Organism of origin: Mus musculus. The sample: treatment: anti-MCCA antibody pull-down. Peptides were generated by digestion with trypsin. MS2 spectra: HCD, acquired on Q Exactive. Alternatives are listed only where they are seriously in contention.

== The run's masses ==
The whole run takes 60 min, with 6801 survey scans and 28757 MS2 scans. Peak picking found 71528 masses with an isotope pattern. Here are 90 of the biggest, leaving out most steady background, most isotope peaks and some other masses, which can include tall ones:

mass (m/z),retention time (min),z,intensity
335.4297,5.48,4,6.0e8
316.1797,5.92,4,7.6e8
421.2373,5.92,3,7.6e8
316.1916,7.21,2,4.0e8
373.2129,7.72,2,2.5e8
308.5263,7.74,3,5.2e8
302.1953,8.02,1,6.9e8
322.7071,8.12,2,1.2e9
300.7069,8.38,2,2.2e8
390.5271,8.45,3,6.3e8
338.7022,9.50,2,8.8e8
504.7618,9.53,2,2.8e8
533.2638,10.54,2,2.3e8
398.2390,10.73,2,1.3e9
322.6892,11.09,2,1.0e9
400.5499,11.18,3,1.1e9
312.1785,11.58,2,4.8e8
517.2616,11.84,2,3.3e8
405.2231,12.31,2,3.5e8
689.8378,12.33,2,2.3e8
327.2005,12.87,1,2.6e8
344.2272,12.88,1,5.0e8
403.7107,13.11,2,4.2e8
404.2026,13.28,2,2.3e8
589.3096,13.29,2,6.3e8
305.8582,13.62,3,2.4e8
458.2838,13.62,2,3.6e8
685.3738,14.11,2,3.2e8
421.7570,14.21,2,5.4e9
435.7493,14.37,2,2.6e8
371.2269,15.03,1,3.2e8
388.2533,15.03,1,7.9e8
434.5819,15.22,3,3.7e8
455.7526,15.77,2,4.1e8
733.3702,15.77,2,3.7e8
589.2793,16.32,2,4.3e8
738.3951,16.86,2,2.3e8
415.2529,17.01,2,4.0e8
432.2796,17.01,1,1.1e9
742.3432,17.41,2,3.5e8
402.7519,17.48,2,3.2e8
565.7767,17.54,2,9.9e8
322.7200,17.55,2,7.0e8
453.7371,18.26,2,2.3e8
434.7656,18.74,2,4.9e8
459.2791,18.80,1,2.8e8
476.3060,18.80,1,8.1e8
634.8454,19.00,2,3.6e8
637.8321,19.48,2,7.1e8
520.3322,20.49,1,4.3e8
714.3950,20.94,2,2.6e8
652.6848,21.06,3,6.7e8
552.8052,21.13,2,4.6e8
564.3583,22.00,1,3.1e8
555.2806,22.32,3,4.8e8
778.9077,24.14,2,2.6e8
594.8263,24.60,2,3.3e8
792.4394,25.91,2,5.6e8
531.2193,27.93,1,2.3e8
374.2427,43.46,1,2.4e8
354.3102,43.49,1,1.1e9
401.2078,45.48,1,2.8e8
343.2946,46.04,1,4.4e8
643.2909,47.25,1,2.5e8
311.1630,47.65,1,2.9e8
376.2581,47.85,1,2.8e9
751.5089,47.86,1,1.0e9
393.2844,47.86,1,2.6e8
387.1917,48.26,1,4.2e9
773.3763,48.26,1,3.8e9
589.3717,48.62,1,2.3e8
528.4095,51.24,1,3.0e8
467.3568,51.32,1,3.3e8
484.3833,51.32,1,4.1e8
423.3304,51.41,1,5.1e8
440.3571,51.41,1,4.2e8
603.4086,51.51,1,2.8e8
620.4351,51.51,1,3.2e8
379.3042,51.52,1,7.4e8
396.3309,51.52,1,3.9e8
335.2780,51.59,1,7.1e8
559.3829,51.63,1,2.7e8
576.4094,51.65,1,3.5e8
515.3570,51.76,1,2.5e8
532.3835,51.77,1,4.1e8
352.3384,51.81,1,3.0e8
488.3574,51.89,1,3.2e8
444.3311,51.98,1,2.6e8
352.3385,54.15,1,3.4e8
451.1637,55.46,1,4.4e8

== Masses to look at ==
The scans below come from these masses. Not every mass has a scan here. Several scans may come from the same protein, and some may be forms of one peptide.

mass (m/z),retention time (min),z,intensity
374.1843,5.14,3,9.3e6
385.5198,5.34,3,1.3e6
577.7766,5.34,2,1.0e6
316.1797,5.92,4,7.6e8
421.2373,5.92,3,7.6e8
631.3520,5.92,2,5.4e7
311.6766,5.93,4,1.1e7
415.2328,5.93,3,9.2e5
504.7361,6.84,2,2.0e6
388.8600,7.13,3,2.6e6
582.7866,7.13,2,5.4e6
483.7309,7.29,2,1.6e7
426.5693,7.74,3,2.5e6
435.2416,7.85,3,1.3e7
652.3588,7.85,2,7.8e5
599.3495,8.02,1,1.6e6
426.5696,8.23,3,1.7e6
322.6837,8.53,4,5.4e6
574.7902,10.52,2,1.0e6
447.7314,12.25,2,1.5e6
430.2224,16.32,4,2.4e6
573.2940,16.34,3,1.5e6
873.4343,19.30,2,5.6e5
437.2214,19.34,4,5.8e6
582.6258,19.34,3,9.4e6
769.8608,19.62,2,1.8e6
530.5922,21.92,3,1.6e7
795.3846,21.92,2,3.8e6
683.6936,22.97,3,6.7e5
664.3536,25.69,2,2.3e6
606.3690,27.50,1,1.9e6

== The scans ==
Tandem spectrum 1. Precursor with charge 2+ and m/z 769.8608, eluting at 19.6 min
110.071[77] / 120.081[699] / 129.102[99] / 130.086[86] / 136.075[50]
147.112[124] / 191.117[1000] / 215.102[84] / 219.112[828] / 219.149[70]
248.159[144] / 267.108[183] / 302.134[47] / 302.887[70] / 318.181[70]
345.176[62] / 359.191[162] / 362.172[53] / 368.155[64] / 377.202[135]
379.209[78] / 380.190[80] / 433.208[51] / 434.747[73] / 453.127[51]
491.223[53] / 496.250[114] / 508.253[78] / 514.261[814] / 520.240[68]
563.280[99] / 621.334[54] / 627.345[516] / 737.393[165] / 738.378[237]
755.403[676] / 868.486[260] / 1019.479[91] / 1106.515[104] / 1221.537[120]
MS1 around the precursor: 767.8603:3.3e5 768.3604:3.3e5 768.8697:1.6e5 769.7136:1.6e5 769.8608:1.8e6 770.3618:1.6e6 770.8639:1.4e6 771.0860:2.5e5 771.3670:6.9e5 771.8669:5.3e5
What it could be:
* AFVDSC(+47.98)LQLHETK - good, 90%
Peak labels:
110.071[77] <Imm-H> / 120.081[699] <Imm-F> / 129.102[99] <y1-H2O> / 130.086[86] <y1-NH3> / 136.075[50] <unassigned>
147.112[124] <y1> / 191.117[1000] <a2> / 215.102[84] <int(VD)> / 219.112[828] <b2> / 219.149[70] <unassigned>
248.159[144] <y2> / 267.108[183] <int(HE)> / 302.134[47] <int(VDS)> / 302.887[70] <unassigned> / 318.181[70] <b3>
345.176[62] <unassigned> / 359.191[162] <y3-H2O> / 362.172[53] <int(FVD)> / 368.155[64] <int(HET)> / 377.202[135] <y3>
379.209[78] <int(QLH)> / 380.190[80] <int(LHE)> / 433.208[51] <b4> / 434.747[73] <y7++> / 453.127[51] <int(VDSC(+47.98))>
491.223[53] <unassigned> / 496.250[114] <y4-H2O> / 508.253[78] <int(QLHE)> / 514.261[814] <y4> / 520.240[68] <b5>
563.280[99] <unassigned> / 621.334[54] <unassigned> / 627.345[516] <y5> / 737.393[165] <y6-H2O> / 738.378[237] <y6-NH3>
755.403[676] <y6> / 868.486[260] <y7> / 1019.479[91] <y8> / 1106.515[104] <y9> / 1221.537[120] <y10>

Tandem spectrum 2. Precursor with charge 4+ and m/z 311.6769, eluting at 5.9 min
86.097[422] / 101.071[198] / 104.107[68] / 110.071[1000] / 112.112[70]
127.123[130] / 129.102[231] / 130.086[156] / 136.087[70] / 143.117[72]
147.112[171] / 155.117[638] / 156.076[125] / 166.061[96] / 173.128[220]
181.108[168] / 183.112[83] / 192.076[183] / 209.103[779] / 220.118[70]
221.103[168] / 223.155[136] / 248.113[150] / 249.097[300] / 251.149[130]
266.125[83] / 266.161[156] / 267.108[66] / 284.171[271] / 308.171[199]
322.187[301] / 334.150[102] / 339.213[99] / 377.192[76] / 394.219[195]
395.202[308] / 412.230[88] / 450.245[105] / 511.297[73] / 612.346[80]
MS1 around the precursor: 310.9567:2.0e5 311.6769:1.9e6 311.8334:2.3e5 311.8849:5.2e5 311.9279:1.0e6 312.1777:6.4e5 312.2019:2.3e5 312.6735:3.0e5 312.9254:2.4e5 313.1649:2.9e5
What it could be:
* T(-18.01)VAHIQTVQHK - good, 85%
Peak labels:
86.097[422] <Imm-L/I> / 101.071[198] <Imm-Q> / 104.107[68] <unassigned> / 110.071[1000] <Imm-H> / 112.112[70] <unassigned>
127.123[130] <unassigned> / 129.102[231] <y1-H2O> / 130.086[156] <y1-NH3> / 136.087[70] <unassigned> / 143.117[72] <unassigned>
147.112[171] <y1> / 155.117[638] <a2> / 156.076[125] <unassigned> / 166.061[96] <unassigned> / 173.128[220] <unassigned>
181.108[168] <int(AH-CO)> / 183.112[83] <b2> / 192.076[183] <unassigned> / 209.103[779] <int(AH)> / 220.118[70] <unassigned>
221.103[168] <unassigned> / 223.155[136] <int(HI-CO)> / 248.113[150] <unassigned> / 249.097[300] <unassigned> / 251.149[130] <int(HI)>
266.125[83] <int(QH)> / 266.161[156] <y2-H2O> / 267.108[66] <unassigned> / 284.171[271] <y2> / 308.171[199] <int(VAH)>
322.187[301] <int(AHI)> / 334.150[102] <unassigned> / 339.213[99] <unassigned> / 377.192[76] <unassigned> / 394.219[195] <y3-H2O>
395.202[308] <y3-NH3> / 412.230[88] <y3> / 450.245[105] <int(AHIQ)> / 511.297[73] <y4> / 612.346[80] <y5>

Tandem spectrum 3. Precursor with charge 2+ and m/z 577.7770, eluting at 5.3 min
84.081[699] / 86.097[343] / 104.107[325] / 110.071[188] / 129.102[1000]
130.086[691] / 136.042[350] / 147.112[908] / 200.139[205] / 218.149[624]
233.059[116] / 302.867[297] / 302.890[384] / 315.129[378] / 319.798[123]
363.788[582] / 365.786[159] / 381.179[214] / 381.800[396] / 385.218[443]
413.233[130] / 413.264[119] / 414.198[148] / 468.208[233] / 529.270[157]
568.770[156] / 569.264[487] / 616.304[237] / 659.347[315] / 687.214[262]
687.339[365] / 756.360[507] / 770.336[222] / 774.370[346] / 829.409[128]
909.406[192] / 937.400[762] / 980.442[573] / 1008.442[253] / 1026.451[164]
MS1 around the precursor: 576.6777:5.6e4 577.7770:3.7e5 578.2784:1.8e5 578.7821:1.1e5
What it could be:
* RLDSGSASM(+31.99)AK - good, 90%
Peak labels:
84.081[699] <Imm-K-NH3> / 86.097[343] <Imm-L/I> / 104.107[325] <unassigned> / 110.071[188] <unassigned> / 129.102[1000] <y1-H2O>
130.086[691] <y1-NH3> / 136.042[350] <unassigned> / 147.112[908] <y1> / 200.139[205] <y2-H2O> / 218.149[624] <y2>
233.059[116] <unassigned> / 302.867[297] <unassigned> / 302.890[384] <unassigned> / 315.129[378] <unassigned> / 319.798[123] <unassigned>
363.788[582] <unassigned> / 365.786[159] <unassigned> / 381.179[214] <y3> / 381.800[396] <unassigned> / 385.218[443] <b3>
413.233[130] <unassigned> / 413.264[119] <unassigned> / 414.198[148] <unassigned> / 468.208[233] <y4> / 529.270[157] <b5>
568.770[156] <precursor-H2O++> / 569.264[487] <precursor-NH3++> / 616.304[237] <b6> / 659.347[315] <a7> / 687.214[262] <unassigned>
687.339[365] <b7> / 756.360[507] <b8-H2O> / 770.336[222] <y8> / 774.370[346] <b8> / 829.409[128] <unassigned>
909.406[192] <a9> / 937.400[762] <b9> / 980.442[573] <a10> / 1008.442[253] <b10> / 1026.451[164] <unassigned>

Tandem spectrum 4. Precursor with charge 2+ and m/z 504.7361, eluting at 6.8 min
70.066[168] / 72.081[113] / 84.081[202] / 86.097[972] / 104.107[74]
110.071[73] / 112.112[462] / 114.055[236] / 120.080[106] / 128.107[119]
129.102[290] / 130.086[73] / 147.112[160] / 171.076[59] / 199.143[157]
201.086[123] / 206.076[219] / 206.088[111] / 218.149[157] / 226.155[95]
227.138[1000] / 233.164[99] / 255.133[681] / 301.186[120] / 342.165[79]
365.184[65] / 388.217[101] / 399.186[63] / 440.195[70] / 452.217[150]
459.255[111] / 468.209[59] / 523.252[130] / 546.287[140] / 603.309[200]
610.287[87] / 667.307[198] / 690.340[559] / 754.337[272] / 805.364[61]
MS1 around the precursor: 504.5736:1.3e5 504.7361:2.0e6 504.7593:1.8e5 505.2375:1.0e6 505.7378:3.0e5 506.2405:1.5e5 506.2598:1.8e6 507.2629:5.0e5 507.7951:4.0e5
What it could be:
* (+26.02)-LDSGSASM(+15.99)AK - good, 90%
Peak labels:
70.066[168] <unassigned> / 72.081[113] <unassigned> / 84.081[202] <Imm-K-NH3> / 86.097[972] <Imm-L/I> / 104.107[74] <unassigned>
110.071[73] <unassigned> / 112.112[462] <a1> / 114.055[236] <unassigned> / 120.080[106] <unassigned> / 128.107[119] <unassigned>
129.102[290] <y1-H2O> / 130.086[73] <y1-NH3> / 147.112[160] <y1> / 171.076[59] <unassigned> / 199.143[157] <unassigned>
201.086[123] <unassigned> / 206.076[219] <unassigned> / 206.088[111] <unassigned> / 218.149[157] <y2> / 226.155[95] <unassigned>
227.138[1000] <a2> / 233.164[99] <unassigned> / 255.133[681] <b2> / 301.186[120] <y3-CH4SO> / 342.165[79] <b3>
365.184[65] <y3> / 388.217[101] <y4-CH4SO> / 399.186[63] <b4> / 440.195[70] <unassigned> / 452.217[150] <y4>
459.255[111] <y5-CH4SO> / 468.209[59] <b5-H2O> / 523.252[130] <y5> / 546.287[140] <y6-CH4SO> / 603.309[200] <y7-CH4SO>
610.287[87] <y6> / 667.307[198] <y7> / 690.340[559] <y8-CH4SO> / 754.337[272] <y8> / 805.364[61] <y9-CH4SO>

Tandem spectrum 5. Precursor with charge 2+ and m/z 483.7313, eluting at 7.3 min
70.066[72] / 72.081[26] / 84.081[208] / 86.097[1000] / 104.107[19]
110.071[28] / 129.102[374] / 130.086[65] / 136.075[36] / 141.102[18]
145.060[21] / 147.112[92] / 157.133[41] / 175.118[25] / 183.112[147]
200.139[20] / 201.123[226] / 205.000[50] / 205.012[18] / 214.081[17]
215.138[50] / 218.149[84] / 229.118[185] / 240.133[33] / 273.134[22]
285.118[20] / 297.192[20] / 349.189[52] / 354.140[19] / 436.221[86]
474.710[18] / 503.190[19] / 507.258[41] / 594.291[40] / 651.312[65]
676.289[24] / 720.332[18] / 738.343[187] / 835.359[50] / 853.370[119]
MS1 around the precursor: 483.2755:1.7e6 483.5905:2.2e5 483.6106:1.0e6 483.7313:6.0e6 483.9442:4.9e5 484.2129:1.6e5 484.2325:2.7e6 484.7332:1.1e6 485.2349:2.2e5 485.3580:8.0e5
What it could be:
* LDSGSASMAK - firm, 99%
Peak labels:
70.066[72] <unassigned> / 72.081[26] <unassigned> / 84.081[208] <Imm-K-NH3> / 86.097[1000] <Imm-L/I> / 104.107[19] <unassigned>
110.071[28] <unassigned> / 129.102[374] <y1-H2O> / 130.086[65] <y1-NH3> / 136.075[36] <unassigned> / 141.102[18] <unassigned>
145.060[21] <int(SG)> / 147.112[92] <y1> / 157.133[41] <unassigned> / 175.118[25] <unassigned> / 183.112[147] <unassigned>
200.139[20] <y2-H2O> / 201.123[226] <a2> / 205.000[50] <unassigned> / 205.012[18] <unassigned> / 214.081[17] <unassigned>
215.138[50] <unassigned> / 218.149[84] <y2> / 229.118[185] <b2> / 240.133[33] <unassigned> / 273.134[22] <unassigned>
285.118[20] <unassigned> / 297.192[20] <unassigned> / 349.189[52] <y3> / 354.140[19] <unassigned> / 436.221[86] <y4>
474.710[18] <unassigned> / 503.190[19] <unassigned> / 507.258[41] <y5> / 594.291[40] <y6> / 651.312[65] <y7>
676.289[24] <unassigned> / 720.332[18] <y8-H2O> / 738.343[187] <y8> / 835.359[50] <y9-H2O> / 853.370[119] <y9>

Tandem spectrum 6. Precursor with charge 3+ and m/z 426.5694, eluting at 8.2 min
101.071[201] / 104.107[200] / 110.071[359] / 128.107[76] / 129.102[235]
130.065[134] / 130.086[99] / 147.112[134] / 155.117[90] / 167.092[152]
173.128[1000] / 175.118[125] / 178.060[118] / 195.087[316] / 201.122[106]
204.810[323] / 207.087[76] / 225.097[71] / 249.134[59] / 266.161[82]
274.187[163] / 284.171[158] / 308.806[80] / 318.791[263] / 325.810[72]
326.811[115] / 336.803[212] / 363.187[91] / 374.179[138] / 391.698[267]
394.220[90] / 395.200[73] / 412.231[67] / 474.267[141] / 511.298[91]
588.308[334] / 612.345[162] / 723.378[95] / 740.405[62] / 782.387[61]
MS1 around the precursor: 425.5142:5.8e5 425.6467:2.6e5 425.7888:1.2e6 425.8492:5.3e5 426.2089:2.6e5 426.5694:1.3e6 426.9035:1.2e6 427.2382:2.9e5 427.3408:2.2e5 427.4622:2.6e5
Against scan 2, the neutral mass is about 34.01 Da heavier. Shared peaks include scan 2's y1, y2, y3, y4 and y5.
What it could be:
* TVAH(+15.99)IQTVQHK - fair, 70%
Peak labels:
101.071[201] <Imm-Q> / 104.107[200] <unassigned> / 110.071[359] <Imm-H> / 128.107[76] <unassigned> / 129.102[235] <y1-H2O>
130.065[134] <unassigned> / 130.086[99] <y1-NH3> / 147.112[134] <y1> / 155.117[90] <unassigned> / 167.092[152] <unassigned>
173.128[1000] <a2> / 175.118[125] <unassigned> / 178.060[118] <unassigned> / 195.087[316] <unassigned> / 201.122[106] <b2>
204.810[323] <unassigned> / 207.087[76] <unassigned> / 225.097[71] <unassigned> / 249.134[59] <unassigned> / 266.161[82] <y2-H2O>
274.187[163] <unassigned> / 284.171[158] <y2> / 308.806[80] <unassigned> / 318.791[263] <unassigned> / 325.810[72] <unassigned>
326.811[115] <unassigned> / 336.803[212] <unassigned> / 363.187[91] <unassigned> / 374.179[138] <unassigned> / 391.698[267] <unassigned>
394.220[90] <y3-H2O> / 395.200[73] <y3-NH3> / 412.231[67] <y3> / 474.267[141] <unassigned> / 511.298[91] <y4>
588.308[334] <unassigned> / 612.345[162] <y5> / 723.378[95] <y6-NH3> / 740.405[62] <y6> / 782.387[61] <unassigned>

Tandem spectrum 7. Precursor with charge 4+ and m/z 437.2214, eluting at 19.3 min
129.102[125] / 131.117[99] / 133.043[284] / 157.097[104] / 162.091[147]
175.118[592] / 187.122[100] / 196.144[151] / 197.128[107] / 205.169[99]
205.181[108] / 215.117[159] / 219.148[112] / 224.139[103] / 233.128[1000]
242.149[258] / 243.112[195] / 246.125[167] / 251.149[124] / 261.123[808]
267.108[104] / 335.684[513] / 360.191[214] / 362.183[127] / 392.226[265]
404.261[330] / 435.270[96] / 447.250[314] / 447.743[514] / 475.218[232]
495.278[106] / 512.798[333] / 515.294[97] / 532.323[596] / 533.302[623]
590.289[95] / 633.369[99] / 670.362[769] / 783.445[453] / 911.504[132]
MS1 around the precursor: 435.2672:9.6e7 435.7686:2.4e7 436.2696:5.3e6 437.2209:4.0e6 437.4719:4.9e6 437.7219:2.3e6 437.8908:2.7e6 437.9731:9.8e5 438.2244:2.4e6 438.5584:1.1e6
What it could be:
* (+42.01)-AFVDSC(+57.02)LQLHETKR - good, 85%
Peak labels:
129.102[125] <unassigned> / 131.117[99] <unassigned> / 133.043[284] <Imm-C(cam)> / 157.097[104] <unassigned> / 162.091[147] <unassigned>
175.118[592] <y1> / 187.122[100] <unassigned> / 196.144[151] <unassigned> / 197.128[107] <unassigned> / 205.169[99] <unassigned>
205.181[108] <unassigned> / 215.117[159] <unassigned> / 219.148[112] <unassigned> / 224.139[103] <unassigned> / 233.128[1000] <a2>
242.149[258] <int(LQ)> / 243.112[195] <b2-H2O> / 246.125[167] <unassigned> / 251.149[124] <int(LH)> / 261.123[808] <b2>
267.108[104] <int(HE)> / 335.684[513] <y5++> / 360.191[214] <b3> / 362.183[127] <unassigned> / 392.226[265] <y6++>
404.261[330] <y3> / 435.270[96] <unassigned> / 447.250[314] <y7-H2O++> / 447.743[514] <y7-NH3++> / 475.218[232] <b4>
495.278[106] <unassigned> / 512.798[333] <y8++> / 515.294[97] <y4-H2O> / 532.323[596] <unassigned> / 533.302[623] <y4>
590.289[95] <unassigned> / 633.369[99] <unassigned> / 670.362[769] <y5> / 783.445[453] <y6> / 911.504[132] <y7>

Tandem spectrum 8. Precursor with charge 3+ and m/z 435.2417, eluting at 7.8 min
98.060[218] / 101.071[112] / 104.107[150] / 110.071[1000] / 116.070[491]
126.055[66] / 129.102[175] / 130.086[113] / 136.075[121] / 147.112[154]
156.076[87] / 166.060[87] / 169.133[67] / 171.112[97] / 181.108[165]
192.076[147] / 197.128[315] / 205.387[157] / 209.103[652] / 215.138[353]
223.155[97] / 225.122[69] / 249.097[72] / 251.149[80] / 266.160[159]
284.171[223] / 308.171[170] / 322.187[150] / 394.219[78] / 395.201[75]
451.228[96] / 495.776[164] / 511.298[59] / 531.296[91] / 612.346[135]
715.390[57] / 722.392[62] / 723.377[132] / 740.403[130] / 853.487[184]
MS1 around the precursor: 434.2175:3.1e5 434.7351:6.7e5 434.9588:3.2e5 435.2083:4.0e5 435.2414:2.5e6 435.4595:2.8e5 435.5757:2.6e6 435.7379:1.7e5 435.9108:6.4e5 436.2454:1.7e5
Relative to scan 2, the neutral mass is about 60.02 Da heavier. The peaks in common include that scan's y1, y2, y4 and y5.
What it could be:
* (+42.01)-TVAHIQTVQHK - good, 90%
Peak labels:
98.060[218] <unassigned> / 101.071[112] <Imm-Q> / 104.107[150] <unassigned> / 110.071[1000] <Imm-H> / 116.070[491] <a1>
126.055[66] <unassigned> / 129.102[175] <y1-H2O> / 130.086[113] <y1-NH3> / 136.075[121] <unassigned> / 147.112[154] <y1>
156.076[87] <unassigned> / 166.060[87] <unassigned> / 169.133[67] <unassigned> / 171.112[97] <int(VA)> / 181.108[165] <int(AH-CO)>
192.076[147] <unassigned> / 197.128[315] <unassigned> / 205.387[157] <unassigned> / 209.103[652] <int(AH)> / 215.138[353] <a2>
223.155[97] <int(HI-CO)> / 225.122[69] <b2-H2O> / 249.097[72] <unassigned> / 251.149[80] <int(HI)> / 266.160[159] <y2-H2O>
284.171[223] <y2> / 308.171[170] <int(VAH)> / 322.187[150] <int(AHI)> / 394.219[78] <y3-H2O> / 395.201[75] <y3-NH3>
451.228[96] <b4> / 495.776[164] <y8++> / 511.298[59] <y4> / 531.296[91] <y9++> / 612.346[135] <y5>
715.390[57] <unassigned> / 722.392[62] <y6-H2O> / 723.377[132] <y6-NH3> / 740.403[130] <y6> / 853.487[184] <y7>

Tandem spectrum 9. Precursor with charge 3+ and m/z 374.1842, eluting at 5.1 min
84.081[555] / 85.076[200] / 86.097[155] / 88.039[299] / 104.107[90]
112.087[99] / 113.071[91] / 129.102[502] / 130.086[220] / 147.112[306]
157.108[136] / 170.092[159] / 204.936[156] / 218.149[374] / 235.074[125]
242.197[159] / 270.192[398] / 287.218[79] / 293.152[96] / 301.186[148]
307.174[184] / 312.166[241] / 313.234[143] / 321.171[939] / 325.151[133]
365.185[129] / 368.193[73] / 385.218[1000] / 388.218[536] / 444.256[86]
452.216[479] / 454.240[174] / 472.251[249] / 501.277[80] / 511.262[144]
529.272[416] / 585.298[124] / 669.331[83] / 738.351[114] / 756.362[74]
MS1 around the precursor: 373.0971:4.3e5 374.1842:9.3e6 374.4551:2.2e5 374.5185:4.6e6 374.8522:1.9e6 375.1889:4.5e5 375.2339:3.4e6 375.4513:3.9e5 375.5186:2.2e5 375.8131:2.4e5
Against scan 3, this peptide measures about 34.01 Da lighter. Shared peaks include that scan's b3, b5, y1 and y2.
What it could be:
* RLDSGS(-18.01)ASM(+15.99)AK - fair, 80%
Peak labels:
84.081[555] <Imm-K-NH3> / 85.076[200] <unassigned> / 86.097[155] <Imm-L/I> / 88.039[299] <Imm-D> / 104.107[90] <unassigned>
112.087[99] <Imm-R-NH3> / 113.071[91] <unassigned> / 129.102[502] <y1-H2O> / 130.086[220] <y1-NH3> / 147.112[306] <y1>
157.108[136] <unassigned> / 170.092[159] <unassigned> / 204.936[156] <unassigned> / 218.149[374] <y2> / 235.074[125] <int(SM(+15.99))>
242.197[159] <a2> / 270.192[398] <b2> / 287.218[79] <unassigned> / 293.152[96] <y7-CH4SO++> / 301.186[148] <y3-CH4SO>
307.174[184] <unassigned> / 312.166[241] <unassigned> / 313.234[143] <unassigned> / 321.171[939] <unassigned> / 325.151[133] <y7++>
365.185[129] <y3> / 368.193[73] <b3-NH3> / 385.218[1000] <b3> / 388.218[536] <y4-CH4SO> / 444.256[86] <a4>
452.216[479] <y4> / 454.240[174] <b4-H2O> / 472.251[249] <b4> / 501.277[80] <a5> / 511.262[144] <b5-H2O>
529.272[416] <b5> / 585.298[124] <y7-CH4SO> / 669.331[83] <b7> / 738.351[114] <b8-H2O> / 756.362[74] <b8>

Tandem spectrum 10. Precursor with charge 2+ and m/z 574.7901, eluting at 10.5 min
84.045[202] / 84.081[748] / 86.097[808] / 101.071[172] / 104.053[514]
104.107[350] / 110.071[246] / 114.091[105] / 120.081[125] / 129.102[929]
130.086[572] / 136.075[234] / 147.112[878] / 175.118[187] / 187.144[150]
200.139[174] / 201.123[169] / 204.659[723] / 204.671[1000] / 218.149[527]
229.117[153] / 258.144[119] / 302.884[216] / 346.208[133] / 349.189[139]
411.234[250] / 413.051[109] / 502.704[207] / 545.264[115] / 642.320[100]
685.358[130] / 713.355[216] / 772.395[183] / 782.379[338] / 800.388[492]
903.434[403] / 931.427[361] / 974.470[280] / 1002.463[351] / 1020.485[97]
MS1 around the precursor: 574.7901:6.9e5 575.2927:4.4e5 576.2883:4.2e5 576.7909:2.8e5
Against scan 3, this peptide measures about 5.97 Da lighter. Shared peaks include that scan's y1 and y2. Moved by the same mass: that scan's b9 to 931.427, b10 to 1002.463.
What it could be:
* (+26.02)-RLDSGSASMAK - fair, 75%
Peak labels:
84.045[202] <unassigned> / 84.081[748] <Imm-K-NH3> / 86.097[808] <Imm-L/I> / 101.071[172] <unassigned> / 104.053[514] <Imm-M>
104.107[350] <unassigned> / 110.071[246] <unassigned> / 114.091[105] <unassigned> / 120.081[125] <unassigned> / 129.102[929] <y1-H2O>
130.086[572] <y1-NH3> / 136.075[234] <unassigned> / 147.112[878] <y1> / 175.118[187] <unassigned> / 187.144[150] <unassigned>
200.139[174] <y2-H2O> / 201.123[169] <y2-NH3> / 204.659[723] <unassigned> / 204.671[1000] <unassigned> / 218.149[527] <y2>
229.117[153] <int(LD)> / 258.144[119] <unassigned> / 302.884[216] <unassigned> / 346.208[133] <unassigned> / 349.189[139] <y3>
411.234[250] <b3> / 413.051[109] <unassigned> / 502.704[207] <unassigned> / 545.264[115] <unassigned> / 642.320[100] <b6>
685.358[130] <a7> / 713.355[216] <b7> / 772.395[183] <a8> / 782.379[338] <b8-H2O> / 800.388[492] <b8>
903.434[403] <a9> / 931.427[361] <b9> / 974.470[280] <a10> / 1002.463[351] <b10> / 1020.485[97] <unassigned>

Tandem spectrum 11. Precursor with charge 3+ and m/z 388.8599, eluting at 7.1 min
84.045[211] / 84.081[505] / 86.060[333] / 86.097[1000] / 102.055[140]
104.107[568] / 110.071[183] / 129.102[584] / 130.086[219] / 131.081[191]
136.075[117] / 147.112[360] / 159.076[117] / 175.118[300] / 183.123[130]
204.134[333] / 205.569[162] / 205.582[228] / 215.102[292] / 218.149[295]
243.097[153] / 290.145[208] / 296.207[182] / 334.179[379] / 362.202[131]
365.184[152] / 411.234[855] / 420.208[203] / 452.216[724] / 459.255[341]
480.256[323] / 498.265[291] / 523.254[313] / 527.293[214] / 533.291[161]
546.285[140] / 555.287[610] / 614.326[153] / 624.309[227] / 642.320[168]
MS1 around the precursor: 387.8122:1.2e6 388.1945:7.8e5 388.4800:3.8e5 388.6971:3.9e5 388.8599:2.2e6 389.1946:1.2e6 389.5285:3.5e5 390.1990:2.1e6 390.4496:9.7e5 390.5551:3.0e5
Against scan 4, the neutral mass is about 156.10 Da heavier. Recurring here: that scan's y1, y2, y3, y4 and y5. Moved by the same mass: that scan's b2 to 411.234 (b3 here), b3 to 498.265 (b4 here), b4 to 555.287 (b5 here).
What it could be:
* (+26.02)-RLDSGSASM(+15.99)AK - good, 85%
Peak labels:
84.045[211] <unassigned> / 84.081[505] <Imm-K-NH3> / 86.060[333] <unassigned> / 86.097[1000] <Imm-L/I> / 102.055[140] <unassigned>
104.107[568] <unassigned> / 110.071[183] <unassigned> / 129.102[584] <y1-H2O> / 130.086[219] <y1-NH3> / 131.081[191] <int(SA-CO)>
136.075[117] <unassigned> / 147.112[360] <y1> / 159.076[117] <int(SA)> / 175.118[300] <unassigned> / 183.123[130] <b1>
204.134[333] <unassigned> / 205.569[162] <unassigned> / 205.582[228] <unassigned> / 215.102[292] <unassigned> / 218.149[295] <y2>
243.097[153] <unassigned> / 290.145[208] <unassigned> / 296.207[182] <b2> / 334.179[379] <unassigned> / 362.202[131] <unassigned>
365.184[152] <y3> / 411.234[855] <b3> / 420.208[203] <unassigned> / 452.216[724] <y4> / 459.255[341] <y5-CH4SO>
480.256[323] <b4-H2O> / 498.265[291] <b4> / 523.254[313] <y5> / 527.293[214] <a5> / 533.291[161] <unassigned>
546.285[140] <y6-CH4SO> / 555.287[610] <b5> / 614.326[153] <a6> / 624.309[227] <b6-H2O> / 642.320[168] <b6>

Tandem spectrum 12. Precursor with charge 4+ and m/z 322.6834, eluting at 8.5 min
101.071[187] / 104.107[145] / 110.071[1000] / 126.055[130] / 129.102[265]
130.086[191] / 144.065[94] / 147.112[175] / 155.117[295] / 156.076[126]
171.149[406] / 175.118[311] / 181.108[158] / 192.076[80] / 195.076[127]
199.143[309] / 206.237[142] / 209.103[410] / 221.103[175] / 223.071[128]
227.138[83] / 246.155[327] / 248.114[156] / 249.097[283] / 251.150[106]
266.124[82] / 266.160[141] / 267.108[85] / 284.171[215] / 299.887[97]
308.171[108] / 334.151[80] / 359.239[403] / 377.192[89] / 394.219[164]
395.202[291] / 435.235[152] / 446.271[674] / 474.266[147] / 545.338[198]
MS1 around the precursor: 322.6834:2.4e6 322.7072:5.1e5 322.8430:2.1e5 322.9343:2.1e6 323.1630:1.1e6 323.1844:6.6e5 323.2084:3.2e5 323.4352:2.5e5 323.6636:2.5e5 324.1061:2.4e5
What it could be:
* (+26.02)-TVAHIQTVQHK - speculative, 35%
Peak labels:
101.071[187] <Imm-Q> / 104.107[145] <unassigned> / 110.071[1000] <Imm-H> / 126.055[130] <unassigned> / 129.102[265] <y1-H2O>
130.086[191] <y1-NH3> / 144.065[94] <unassigned> / 147.112[175] <y1> / 155.117[295] <unassigned> / 156.076[126] <unassigned>
171.149[406] <unassigned> / 175.118[311] <unassigned> / 181.108[158] <unassigned> / 192.076[80] <unassigned> / 195.076[127] <unassigned>
199.143[309] <a2> / 206.237[142] <unassigned> / 209.103[410] <unassigned> / 221.103[175] <unassigned> / 223.071[128] <unassigned>
227.138[83] <b2> / 246.155[327] <unassigned> / 248.114[156] <unassigned> / 249.097[283] <unassigned> / 251.150[106] <unassigned>
266.124[82] <unassigned> / 266.160[141] <y2-H2O> / 267.108[85] <unassigned> / 284.171[215] <y2> / 299.887[97] <unassigned>
308.171[108] <int(VAH)> / 334.151[80] <unassigned> / 359.239[403] <unassigned> / 377.192[89] <unassigned> / 394.219[164] <y3-H2O>
395.202[291] <y3-NH3> / 435.235[152] <b4> / 446.271[674] <unassigned> / 474.266[147] <unassigned> / 545.338[198] <unassigned>

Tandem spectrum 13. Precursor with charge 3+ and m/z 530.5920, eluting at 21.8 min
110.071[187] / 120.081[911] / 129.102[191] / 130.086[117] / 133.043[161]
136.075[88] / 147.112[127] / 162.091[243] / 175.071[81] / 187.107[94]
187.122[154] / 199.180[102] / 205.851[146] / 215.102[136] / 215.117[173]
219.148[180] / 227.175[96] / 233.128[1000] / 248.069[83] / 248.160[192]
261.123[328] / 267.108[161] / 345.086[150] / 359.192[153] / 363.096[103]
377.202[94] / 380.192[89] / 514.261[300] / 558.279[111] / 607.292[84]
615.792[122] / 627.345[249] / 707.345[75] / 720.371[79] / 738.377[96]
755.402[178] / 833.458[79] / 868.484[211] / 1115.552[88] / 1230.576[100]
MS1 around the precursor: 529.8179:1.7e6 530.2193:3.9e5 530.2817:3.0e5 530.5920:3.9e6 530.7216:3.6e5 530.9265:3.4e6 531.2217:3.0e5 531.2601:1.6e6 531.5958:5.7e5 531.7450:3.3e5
Relative to scan 7, this peptide measures about 156.10 Da lighter. The peaks in common include scan 7's b2. Shifted by that mass: that scan's y3 to 248.160 (y2 here), y4 to 377.202 (y3 here), y5 to 514.261 (y4 here), y6 to 627.345 (y5 here), y7 to 755.402 (y6 here).
What it could be:
* (+42.01)-AFVDSC(+57.02)LQLHETK - good, 85%
Peak labels:
110.071[187] <Imm-H> / 120.081[911] <Imm-F> / 129.102[191] <y1-H2O> / 130.086[117] <y1-NH3> / 133.043[161] <Imm-C(cam)>
136.075[88] <unassigned> / 147.112[127] <y1> / 162.091[243] <unassigned> / 175.071[81] <unassigned> / 187.107[94] <int(VD-CO)>
187.122[154] <unassigned> / 199.180[102] <unassigned> / 205.851[146] <unassigned> / 215.102[136] <int(VD)> / 215.117[173] <unassigned>
219.148[180] <unassigned> / 227.175[96] <unassigned> / 233.128[1000] <a2> / 248.069[83] <int(SC(+57.02))> / 248.160[192] <y2>
261.123[328] <b2> / 267.108[161] <int(HE)> / 345.086[150] <int(DSC(+57.02)-H2O)> / 359.192[153] <y3-H2O> / 363.096[103] <int(DSC(+57.02))>
377.202[94] <y3> / 380.192[89] <int(LHE)> / 514.261[300] <y4> / 558.279[111] <y9++> / 607.292[84] <b10++>
615.792[122] <y10++> / 627.345[249] <y5> / 707.345[75] <unassigned> / 720.371[79] <unassigned> / 738.377[96] <y6-NH3>
755.402[178] <y6> / 833.458[79] <unassigned> / 868.484[211] <y7> / 1115.552[88] <y9> / 1230.576[100] <y10>

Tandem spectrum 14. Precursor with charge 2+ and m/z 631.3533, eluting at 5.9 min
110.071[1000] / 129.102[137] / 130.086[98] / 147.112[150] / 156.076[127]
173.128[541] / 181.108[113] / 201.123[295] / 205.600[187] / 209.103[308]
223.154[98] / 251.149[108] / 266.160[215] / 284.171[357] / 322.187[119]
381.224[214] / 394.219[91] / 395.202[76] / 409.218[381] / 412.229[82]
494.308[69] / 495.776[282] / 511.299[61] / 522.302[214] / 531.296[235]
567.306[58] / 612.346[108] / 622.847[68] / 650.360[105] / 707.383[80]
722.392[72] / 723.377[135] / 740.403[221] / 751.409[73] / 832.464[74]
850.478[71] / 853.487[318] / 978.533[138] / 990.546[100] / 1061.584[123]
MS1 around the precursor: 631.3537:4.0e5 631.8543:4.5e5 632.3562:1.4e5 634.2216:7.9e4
Against scan 2, the neutral mass is about 18.01 Da heavier. The peaks in common include scan 2's y1, y2, y3, y4 and y5. Shifted by that mass: that scan's b2 to 201.123.
What it could be:
* TVAHIQTVQHK - firm, 99%
Peak labels:
110.071[1000] <Imm-H> / 129.102[137] <y1-H2O> / 130.086[98] <y1-NH3> / 147.112[150] <y1> / 156.076[127] <unassigned>
173.128[541] <a2> / 181.108[113] <int(AH-CO)> / 201.123[295] <b2> / 205.600[187] <unassigned> / 209.103[308] <int(AH)>
223.154[98] <int(HI-CO)> / 251.149[108] <int(HI)> / 266.160[215] <y2-H2O> / 284.171[357] <y2> / 322.187[119] <int(AHI)>
381.224[214] <a4> / 394.219[91] <y3-H2O> / 395.202[76] <y3-NH3> / 409.218[381] <b4> / 412.229[82] <y3>
494.308[69] <a5> / 495.776[282] <y8++> / 511.299[61] <y4> / 522.302[214] <b5> / 531.296[235] <y9++>
567.306[58] <unassigned> / 612.346[108] <y5> / 622.847[68] <unassigned> / 650.360[105] <b6> / 707.383[80] <unassigned>
722.392[72] <y6-H2O> / 723.377[135] <y6-NH3> / 740.403[221] <y6> / 751.409[73] <b7> / 832.464[74] <b8-H2O>
850.478[71] <b8> / 853.487[318] <y7> / 978.533[138] <b9> / 990.546[100] <y8> / 1061.584[123] <y9>

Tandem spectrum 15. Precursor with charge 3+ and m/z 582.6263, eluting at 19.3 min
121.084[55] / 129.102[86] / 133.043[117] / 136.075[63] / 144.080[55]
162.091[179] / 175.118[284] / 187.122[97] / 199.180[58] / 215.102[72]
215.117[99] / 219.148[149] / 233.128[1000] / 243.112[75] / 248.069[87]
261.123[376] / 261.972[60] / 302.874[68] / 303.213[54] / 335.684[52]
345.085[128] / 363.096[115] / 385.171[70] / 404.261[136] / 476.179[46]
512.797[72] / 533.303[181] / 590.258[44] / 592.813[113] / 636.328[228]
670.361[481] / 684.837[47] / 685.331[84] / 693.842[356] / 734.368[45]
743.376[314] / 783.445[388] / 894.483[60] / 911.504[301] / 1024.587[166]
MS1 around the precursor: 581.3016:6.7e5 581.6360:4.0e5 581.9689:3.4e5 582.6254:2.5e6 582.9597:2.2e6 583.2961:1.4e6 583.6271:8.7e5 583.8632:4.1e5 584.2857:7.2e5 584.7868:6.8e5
The same neutral mass as scan 7, at another charge and at about the same time. Recurring here: scan 7's y1, y3, y4, y5, y5++, y6, y7 and y8++.
What it could be:
* (+42.01)-AFVDSC(+57.02)LQLHETKR - good, 85%
Peak labels:
121.084[55] <unassigned> / 129.102[86] <unassigned> / 133.043[117] <Imm-C(cam)> / 136.075[63] <unassigned> / 144.080[55] <unassigned>
162.091[179] <unassigned> / 175.118[284] <y1> / 187.122[97] <unassigned> / 199.180[58] <unassigned> / 215.102[72] <int(VD)>
215.117[99] <unassigned> / 219.148[149] <unassigned> / 233.128[1000] <a2> / 243.112[75] <b2-H2O> / 248.069[87] <int(SC(+57.02))>
261.123[376] <b2> / 261.972[60] <unassigned> / 302.874[68] <unassigned> / 303.213[54] <y2> / 335.684[52] <y5++>
345.085[128] <int(DSC(+57.02)-H2O)> / 363.096[115] <int(DSC(+57.02))> / 385.171[70] <unassigned> / 404.261[136] <y3> / 476.179[46] <int(DSC(+57.02)L)>
512.797[72] <y8++> / 533.303[181] <y4> / 590.258[44] <unassigned> / 592.813[113] <y9++> / 636.328[228] <y10++>
670.361[481] <y5> / 684.837[47] <y11-H2O++> / 685.331[84] <y11-NH3++> / 693.842[356] <y11++> / 734.368[45] <y12-H2O++>
743.376[314] <y12++> / 783.445[388] <y6> / 894.483[60] <y7-NH3> / 911.504[301] <y7> / 1024.587[166] <y8>

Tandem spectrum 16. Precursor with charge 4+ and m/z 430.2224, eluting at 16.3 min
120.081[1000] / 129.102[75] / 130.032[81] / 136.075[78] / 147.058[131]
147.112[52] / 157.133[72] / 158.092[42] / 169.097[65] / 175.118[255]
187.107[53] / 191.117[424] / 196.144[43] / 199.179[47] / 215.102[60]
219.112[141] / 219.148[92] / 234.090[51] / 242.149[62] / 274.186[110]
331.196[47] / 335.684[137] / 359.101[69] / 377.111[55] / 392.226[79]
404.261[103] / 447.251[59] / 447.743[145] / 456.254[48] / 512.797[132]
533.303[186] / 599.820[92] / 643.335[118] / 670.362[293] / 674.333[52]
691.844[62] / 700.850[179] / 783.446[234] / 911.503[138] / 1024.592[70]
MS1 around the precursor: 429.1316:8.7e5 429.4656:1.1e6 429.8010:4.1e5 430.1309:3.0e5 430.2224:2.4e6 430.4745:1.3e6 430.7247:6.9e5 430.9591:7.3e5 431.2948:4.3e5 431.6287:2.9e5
Compared with scan 7, the neutral mass is about 28.00 Da lighter. Recurring here: scan 7's y3, y4, y5, y5++, y6, y6++, y7 and y8++.
What it could be:
* AFVDSC(+71.04)LQLHETKR - good, 90%
Peak labels:
120.081[1000] <Imm-F> / 129.102[75] <unassigned> / 130.032[81] <unassigned> / 136.075[78] <unassigned> / 147.058[131] <unassigned>
147.112[52] <unassigned> / 157.133[72] <unassigned> / 158.092[42] <y1-NH3> / 169.097[65] <unassigned> / 175.118[255] <y1>
187.107[53] <int(VD-CO)> / 191.117[424] <a2> / 196.144[43] <unassigned> / 199.179[47] <unassigned> / 215.102[60] <int(VD)>
219.112[141] <b2> / 219.148[92] <unassigned> / 234.090[51] <unassigned> / 242.149[62] <int(LQ)> / 274.186[110] <unassigned>
331.196[47] <unassigned> / 335.684[137] <y5++> / 359.101[69] <int(DSC(+71.04)-H2O)> / 377.111[55] <int(DSC(+71.04))> / 392.226[79] <y6++>
404.261[103] <y3> / 447.251[59] <y7-H2O++> / 447.743[145] <y7-NH3++> / 456.254[48] <y7++> / 512.797[132] <y8++>
533.303[186] <y4> / 599.820[92] <y9++> / 643.335[118] <y10++> / 670.362[293] <y5> / 674.333[52] <unassigned>
691.844[62] <y11-H2O++> / 700.850[179] <y11++> / 783.446[234] <y6> / 911.503[138] <y7> / 1024.592[70] <y8>

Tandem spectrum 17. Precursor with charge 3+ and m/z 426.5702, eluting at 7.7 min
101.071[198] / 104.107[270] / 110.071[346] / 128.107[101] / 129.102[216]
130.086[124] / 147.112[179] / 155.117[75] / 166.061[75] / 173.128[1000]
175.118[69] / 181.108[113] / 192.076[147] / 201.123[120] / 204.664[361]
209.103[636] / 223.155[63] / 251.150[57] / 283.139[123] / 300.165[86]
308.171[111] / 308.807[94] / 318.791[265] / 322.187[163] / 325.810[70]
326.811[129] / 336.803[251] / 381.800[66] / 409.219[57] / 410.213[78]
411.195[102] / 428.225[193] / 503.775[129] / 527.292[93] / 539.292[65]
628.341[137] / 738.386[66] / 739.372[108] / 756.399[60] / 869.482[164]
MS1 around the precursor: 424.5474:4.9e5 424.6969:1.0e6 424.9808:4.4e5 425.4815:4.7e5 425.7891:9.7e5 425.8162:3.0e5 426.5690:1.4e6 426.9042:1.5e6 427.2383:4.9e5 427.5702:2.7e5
Relative to scan 14, this peptide measures about 16.00 Da heavier. Shared peaks include that scan's b2, b4 and y1. Moved by the same mass: scan 14's y2 to 300.165, y3 to 428.225, y4 to 527.292, y5 to 628.341, y6 to 756.399.
What it could be:
* TVAHIQTVQH(+15.99)K - good, 90%
Peak labels:
101.071[198] <Imm-Q> / 104.107[270] <unassigned> / 110.071[346] <Imm-H> / 128.107[101] <unassigned> / 129.102[216] <y1-H2O>
130.086[124] <y1-NH3> / 147.112[179] <y1> / 155.117[75] <unassigned> / 166.061[75] <unassigned> / 173.128[1000] <a2>
175.118[69] <unassigned> / 181.108[113] <int(AH-CO)> / 192.076[147] <unassigned> / 201.123[120] <b2> / 204.664[361] <unassigned>
209.103[636] <int(AH)> / 223.155[63] <int(HI-CO)> / 251.150[57] <int(HI)> / 283.139[123] <y2-NH3> / 300.165[86] <y2>
308.171[111] <int(VAH)> / 308.807[94] <unassigned> / 318.791[265] <unassigned> / 322.187[163] <int(AHI)> / 325.810[70] <unassigned>
326.811[129] <unassigned> / 336.803[251] <unassigned> / 381.800[66] <unassigned> / 409.219[57] <b4> / 410.213[78] <y3-H2O>
411.195[102] <y3-NH3> / 428.225[193] <y3> / 503.775[129] <y8++> / 527.292[93] <y4> / 539.292[65] <y9++>
628.341[137] <y5> / 738.386[66] <y6-H2O> / 739.372[108] <y6-NH3> / 756.399[60] <y6> / 869.482[164] <y7>

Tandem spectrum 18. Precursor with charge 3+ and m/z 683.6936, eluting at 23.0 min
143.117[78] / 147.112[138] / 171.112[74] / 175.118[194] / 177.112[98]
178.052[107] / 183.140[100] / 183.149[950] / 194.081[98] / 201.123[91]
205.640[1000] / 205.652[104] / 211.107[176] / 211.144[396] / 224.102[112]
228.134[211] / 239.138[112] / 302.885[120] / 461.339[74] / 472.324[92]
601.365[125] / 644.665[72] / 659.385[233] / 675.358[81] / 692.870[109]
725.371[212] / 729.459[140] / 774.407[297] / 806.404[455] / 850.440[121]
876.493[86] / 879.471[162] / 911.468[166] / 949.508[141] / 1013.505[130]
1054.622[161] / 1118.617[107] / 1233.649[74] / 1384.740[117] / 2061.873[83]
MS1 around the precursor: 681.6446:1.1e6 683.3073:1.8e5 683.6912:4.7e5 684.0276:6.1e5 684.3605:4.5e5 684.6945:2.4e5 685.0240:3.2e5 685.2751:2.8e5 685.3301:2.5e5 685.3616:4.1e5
What it could be:
* VQPIYGGTN(+0.98)EIM(+15.99)KELIAR - firm, 98%
Peak labels:
143.117[78] <unassigned> / 147.112[138] <unassigned> / 171.112[74] <unassigned> / 175.118[194] <y1> / 177.112[98] <unassigned>
178.052[107] <unassigned> / 183.140[100] <unassigned> / 183.149[950] <unassigned> / 194.081[98] <unassigned> / 201.123[91] <unassigned>
205.640[1000] <unassigned> / 205.652[104] <unassigned> / 211.107[176] <b2-NH3> / 211.144[396] <unassigned> / 224.102[112] <unassigned>
228.134[211] <b2> / 239.138[112] <unassigned> / 302.885[120] <unassigned> / 461.339[74] <unassigned> / 472.324[92] <y4>
601.365[125] <y5> / 644.665[72] <unassigned> / 659.385[233] <unassigned> / 675.358[81] <unassigned> / 692.870[109] <unassigned>
725.371[212] <unassigned> / 729.459[140] <y6> / 774.407[297] <y14-CH4SO++> / 806.404[455] <y14++> / 850.440[121] <unassigned>
876.493[86] <y7> / 879.471[162] <y16-CH4SO++> / 911.468[166] <y16++> / 949.508[141] <unassigned> / 1013.505[130] <unassigned>
1054.622[161] <y9-CH4SO> / 1118.617[107] <y9> / 1233.649[74] <y10> / 1384.740[117] <y13-CH4SO> / 2061.873[83] <unassigned>

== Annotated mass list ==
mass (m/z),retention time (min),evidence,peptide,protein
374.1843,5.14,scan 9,RLDSGS(-18.01)ASM(+15.99)AK (uncertain),"Acadl, if the peptide is right"
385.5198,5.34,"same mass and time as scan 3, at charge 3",RLDSGSASM(+31.99)AK,Acadl
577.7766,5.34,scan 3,RLDSGSASM(+31.99)AK,Acadl
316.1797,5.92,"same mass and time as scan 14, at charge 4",TVAHIQTVQHK,Acadl
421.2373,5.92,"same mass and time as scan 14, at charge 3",TVAHIQTVQHK,Acadl
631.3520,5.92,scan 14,TVAHIQTVQHK,Acadl
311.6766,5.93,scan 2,T(-18.01)VAHIQTVQHK,Acadl
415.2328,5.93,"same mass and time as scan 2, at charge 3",T(-18.01)VAHIQTVQHK,Acadl
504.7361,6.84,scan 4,(+26.02)-LDSGSASM(+15.99)AK,Acadl
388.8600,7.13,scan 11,(+26.02)-RLDSGSASM(+15.99)AK,Acadl
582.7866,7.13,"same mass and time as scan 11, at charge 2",(+26.02)-RLDSGSASM(+15.99)AK,Acadl
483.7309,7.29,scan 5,LDSGSASMAK,Acadl
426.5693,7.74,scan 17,TVAHIQTVQH(+15.99)K,Acadl
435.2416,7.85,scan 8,(+42.01)-TVAHIQTVQHK,Acadl
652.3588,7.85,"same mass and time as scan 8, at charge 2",(+42.01)-TVAHIQTVQHK,Acadl
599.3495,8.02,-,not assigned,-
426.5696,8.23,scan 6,TVAH(+15.99)IQTVQHK (uncertain),"Acadl, if the peptide is right"
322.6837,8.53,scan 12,(+26.02)-TVAHIQTVQHK (only a guess),"Acadl, if the peptide is right"
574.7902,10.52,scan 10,(+26.02)-RLDSGSASMAK (uncertain),"Acadl, if the peptide is right"
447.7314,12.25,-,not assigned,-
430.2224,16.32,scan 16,AFVDSC(+71.04)LQLHETKR,Acadl
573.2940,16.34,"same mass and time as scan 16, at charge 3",AFVDSC(+71.04)LQLHETKR,Acadl
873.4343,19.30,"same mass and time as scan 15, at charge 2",(+42.01)-AFVDSC(+57.02)LQLHETKR,Acadl
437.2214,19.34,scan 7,(+42.01)-AFVDSC(+57.02)LQLHETKR,Acadl
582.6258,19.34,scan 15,(+42.01)-AFVDSC(+57.02)LQLHETKR,Acadl
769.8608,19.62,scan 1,AFVDSC(+47.98)LQLHETK,Acadl
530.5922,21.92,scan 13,(+42.01)-AFVDSC(+57.02)LQLHETK,Acadl
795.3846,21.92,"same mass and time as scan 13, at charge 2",(+42.01)-AFVDSC(+57.02)LQLHETK,Acadl
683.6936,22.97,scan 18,VQPIYGGTN(+0.98)EIM(+15.99)KELIAR,Acadl
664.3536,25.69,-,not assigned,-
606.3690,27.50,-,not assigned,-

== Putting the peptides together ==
- Scans 1, 2, 3, 4, 5, 7, 8, 11, 13, 14, 15, 16, 17 and 18: 6 peptides of Long-chain specific acyl-CoA dehydrogenase, mitochondrial (Acadl, P51174). These scans cover residues 323-333, 346-369 and 407-424 of its 430 residues. Scans 6, 9, 10 and 12 may belong here too.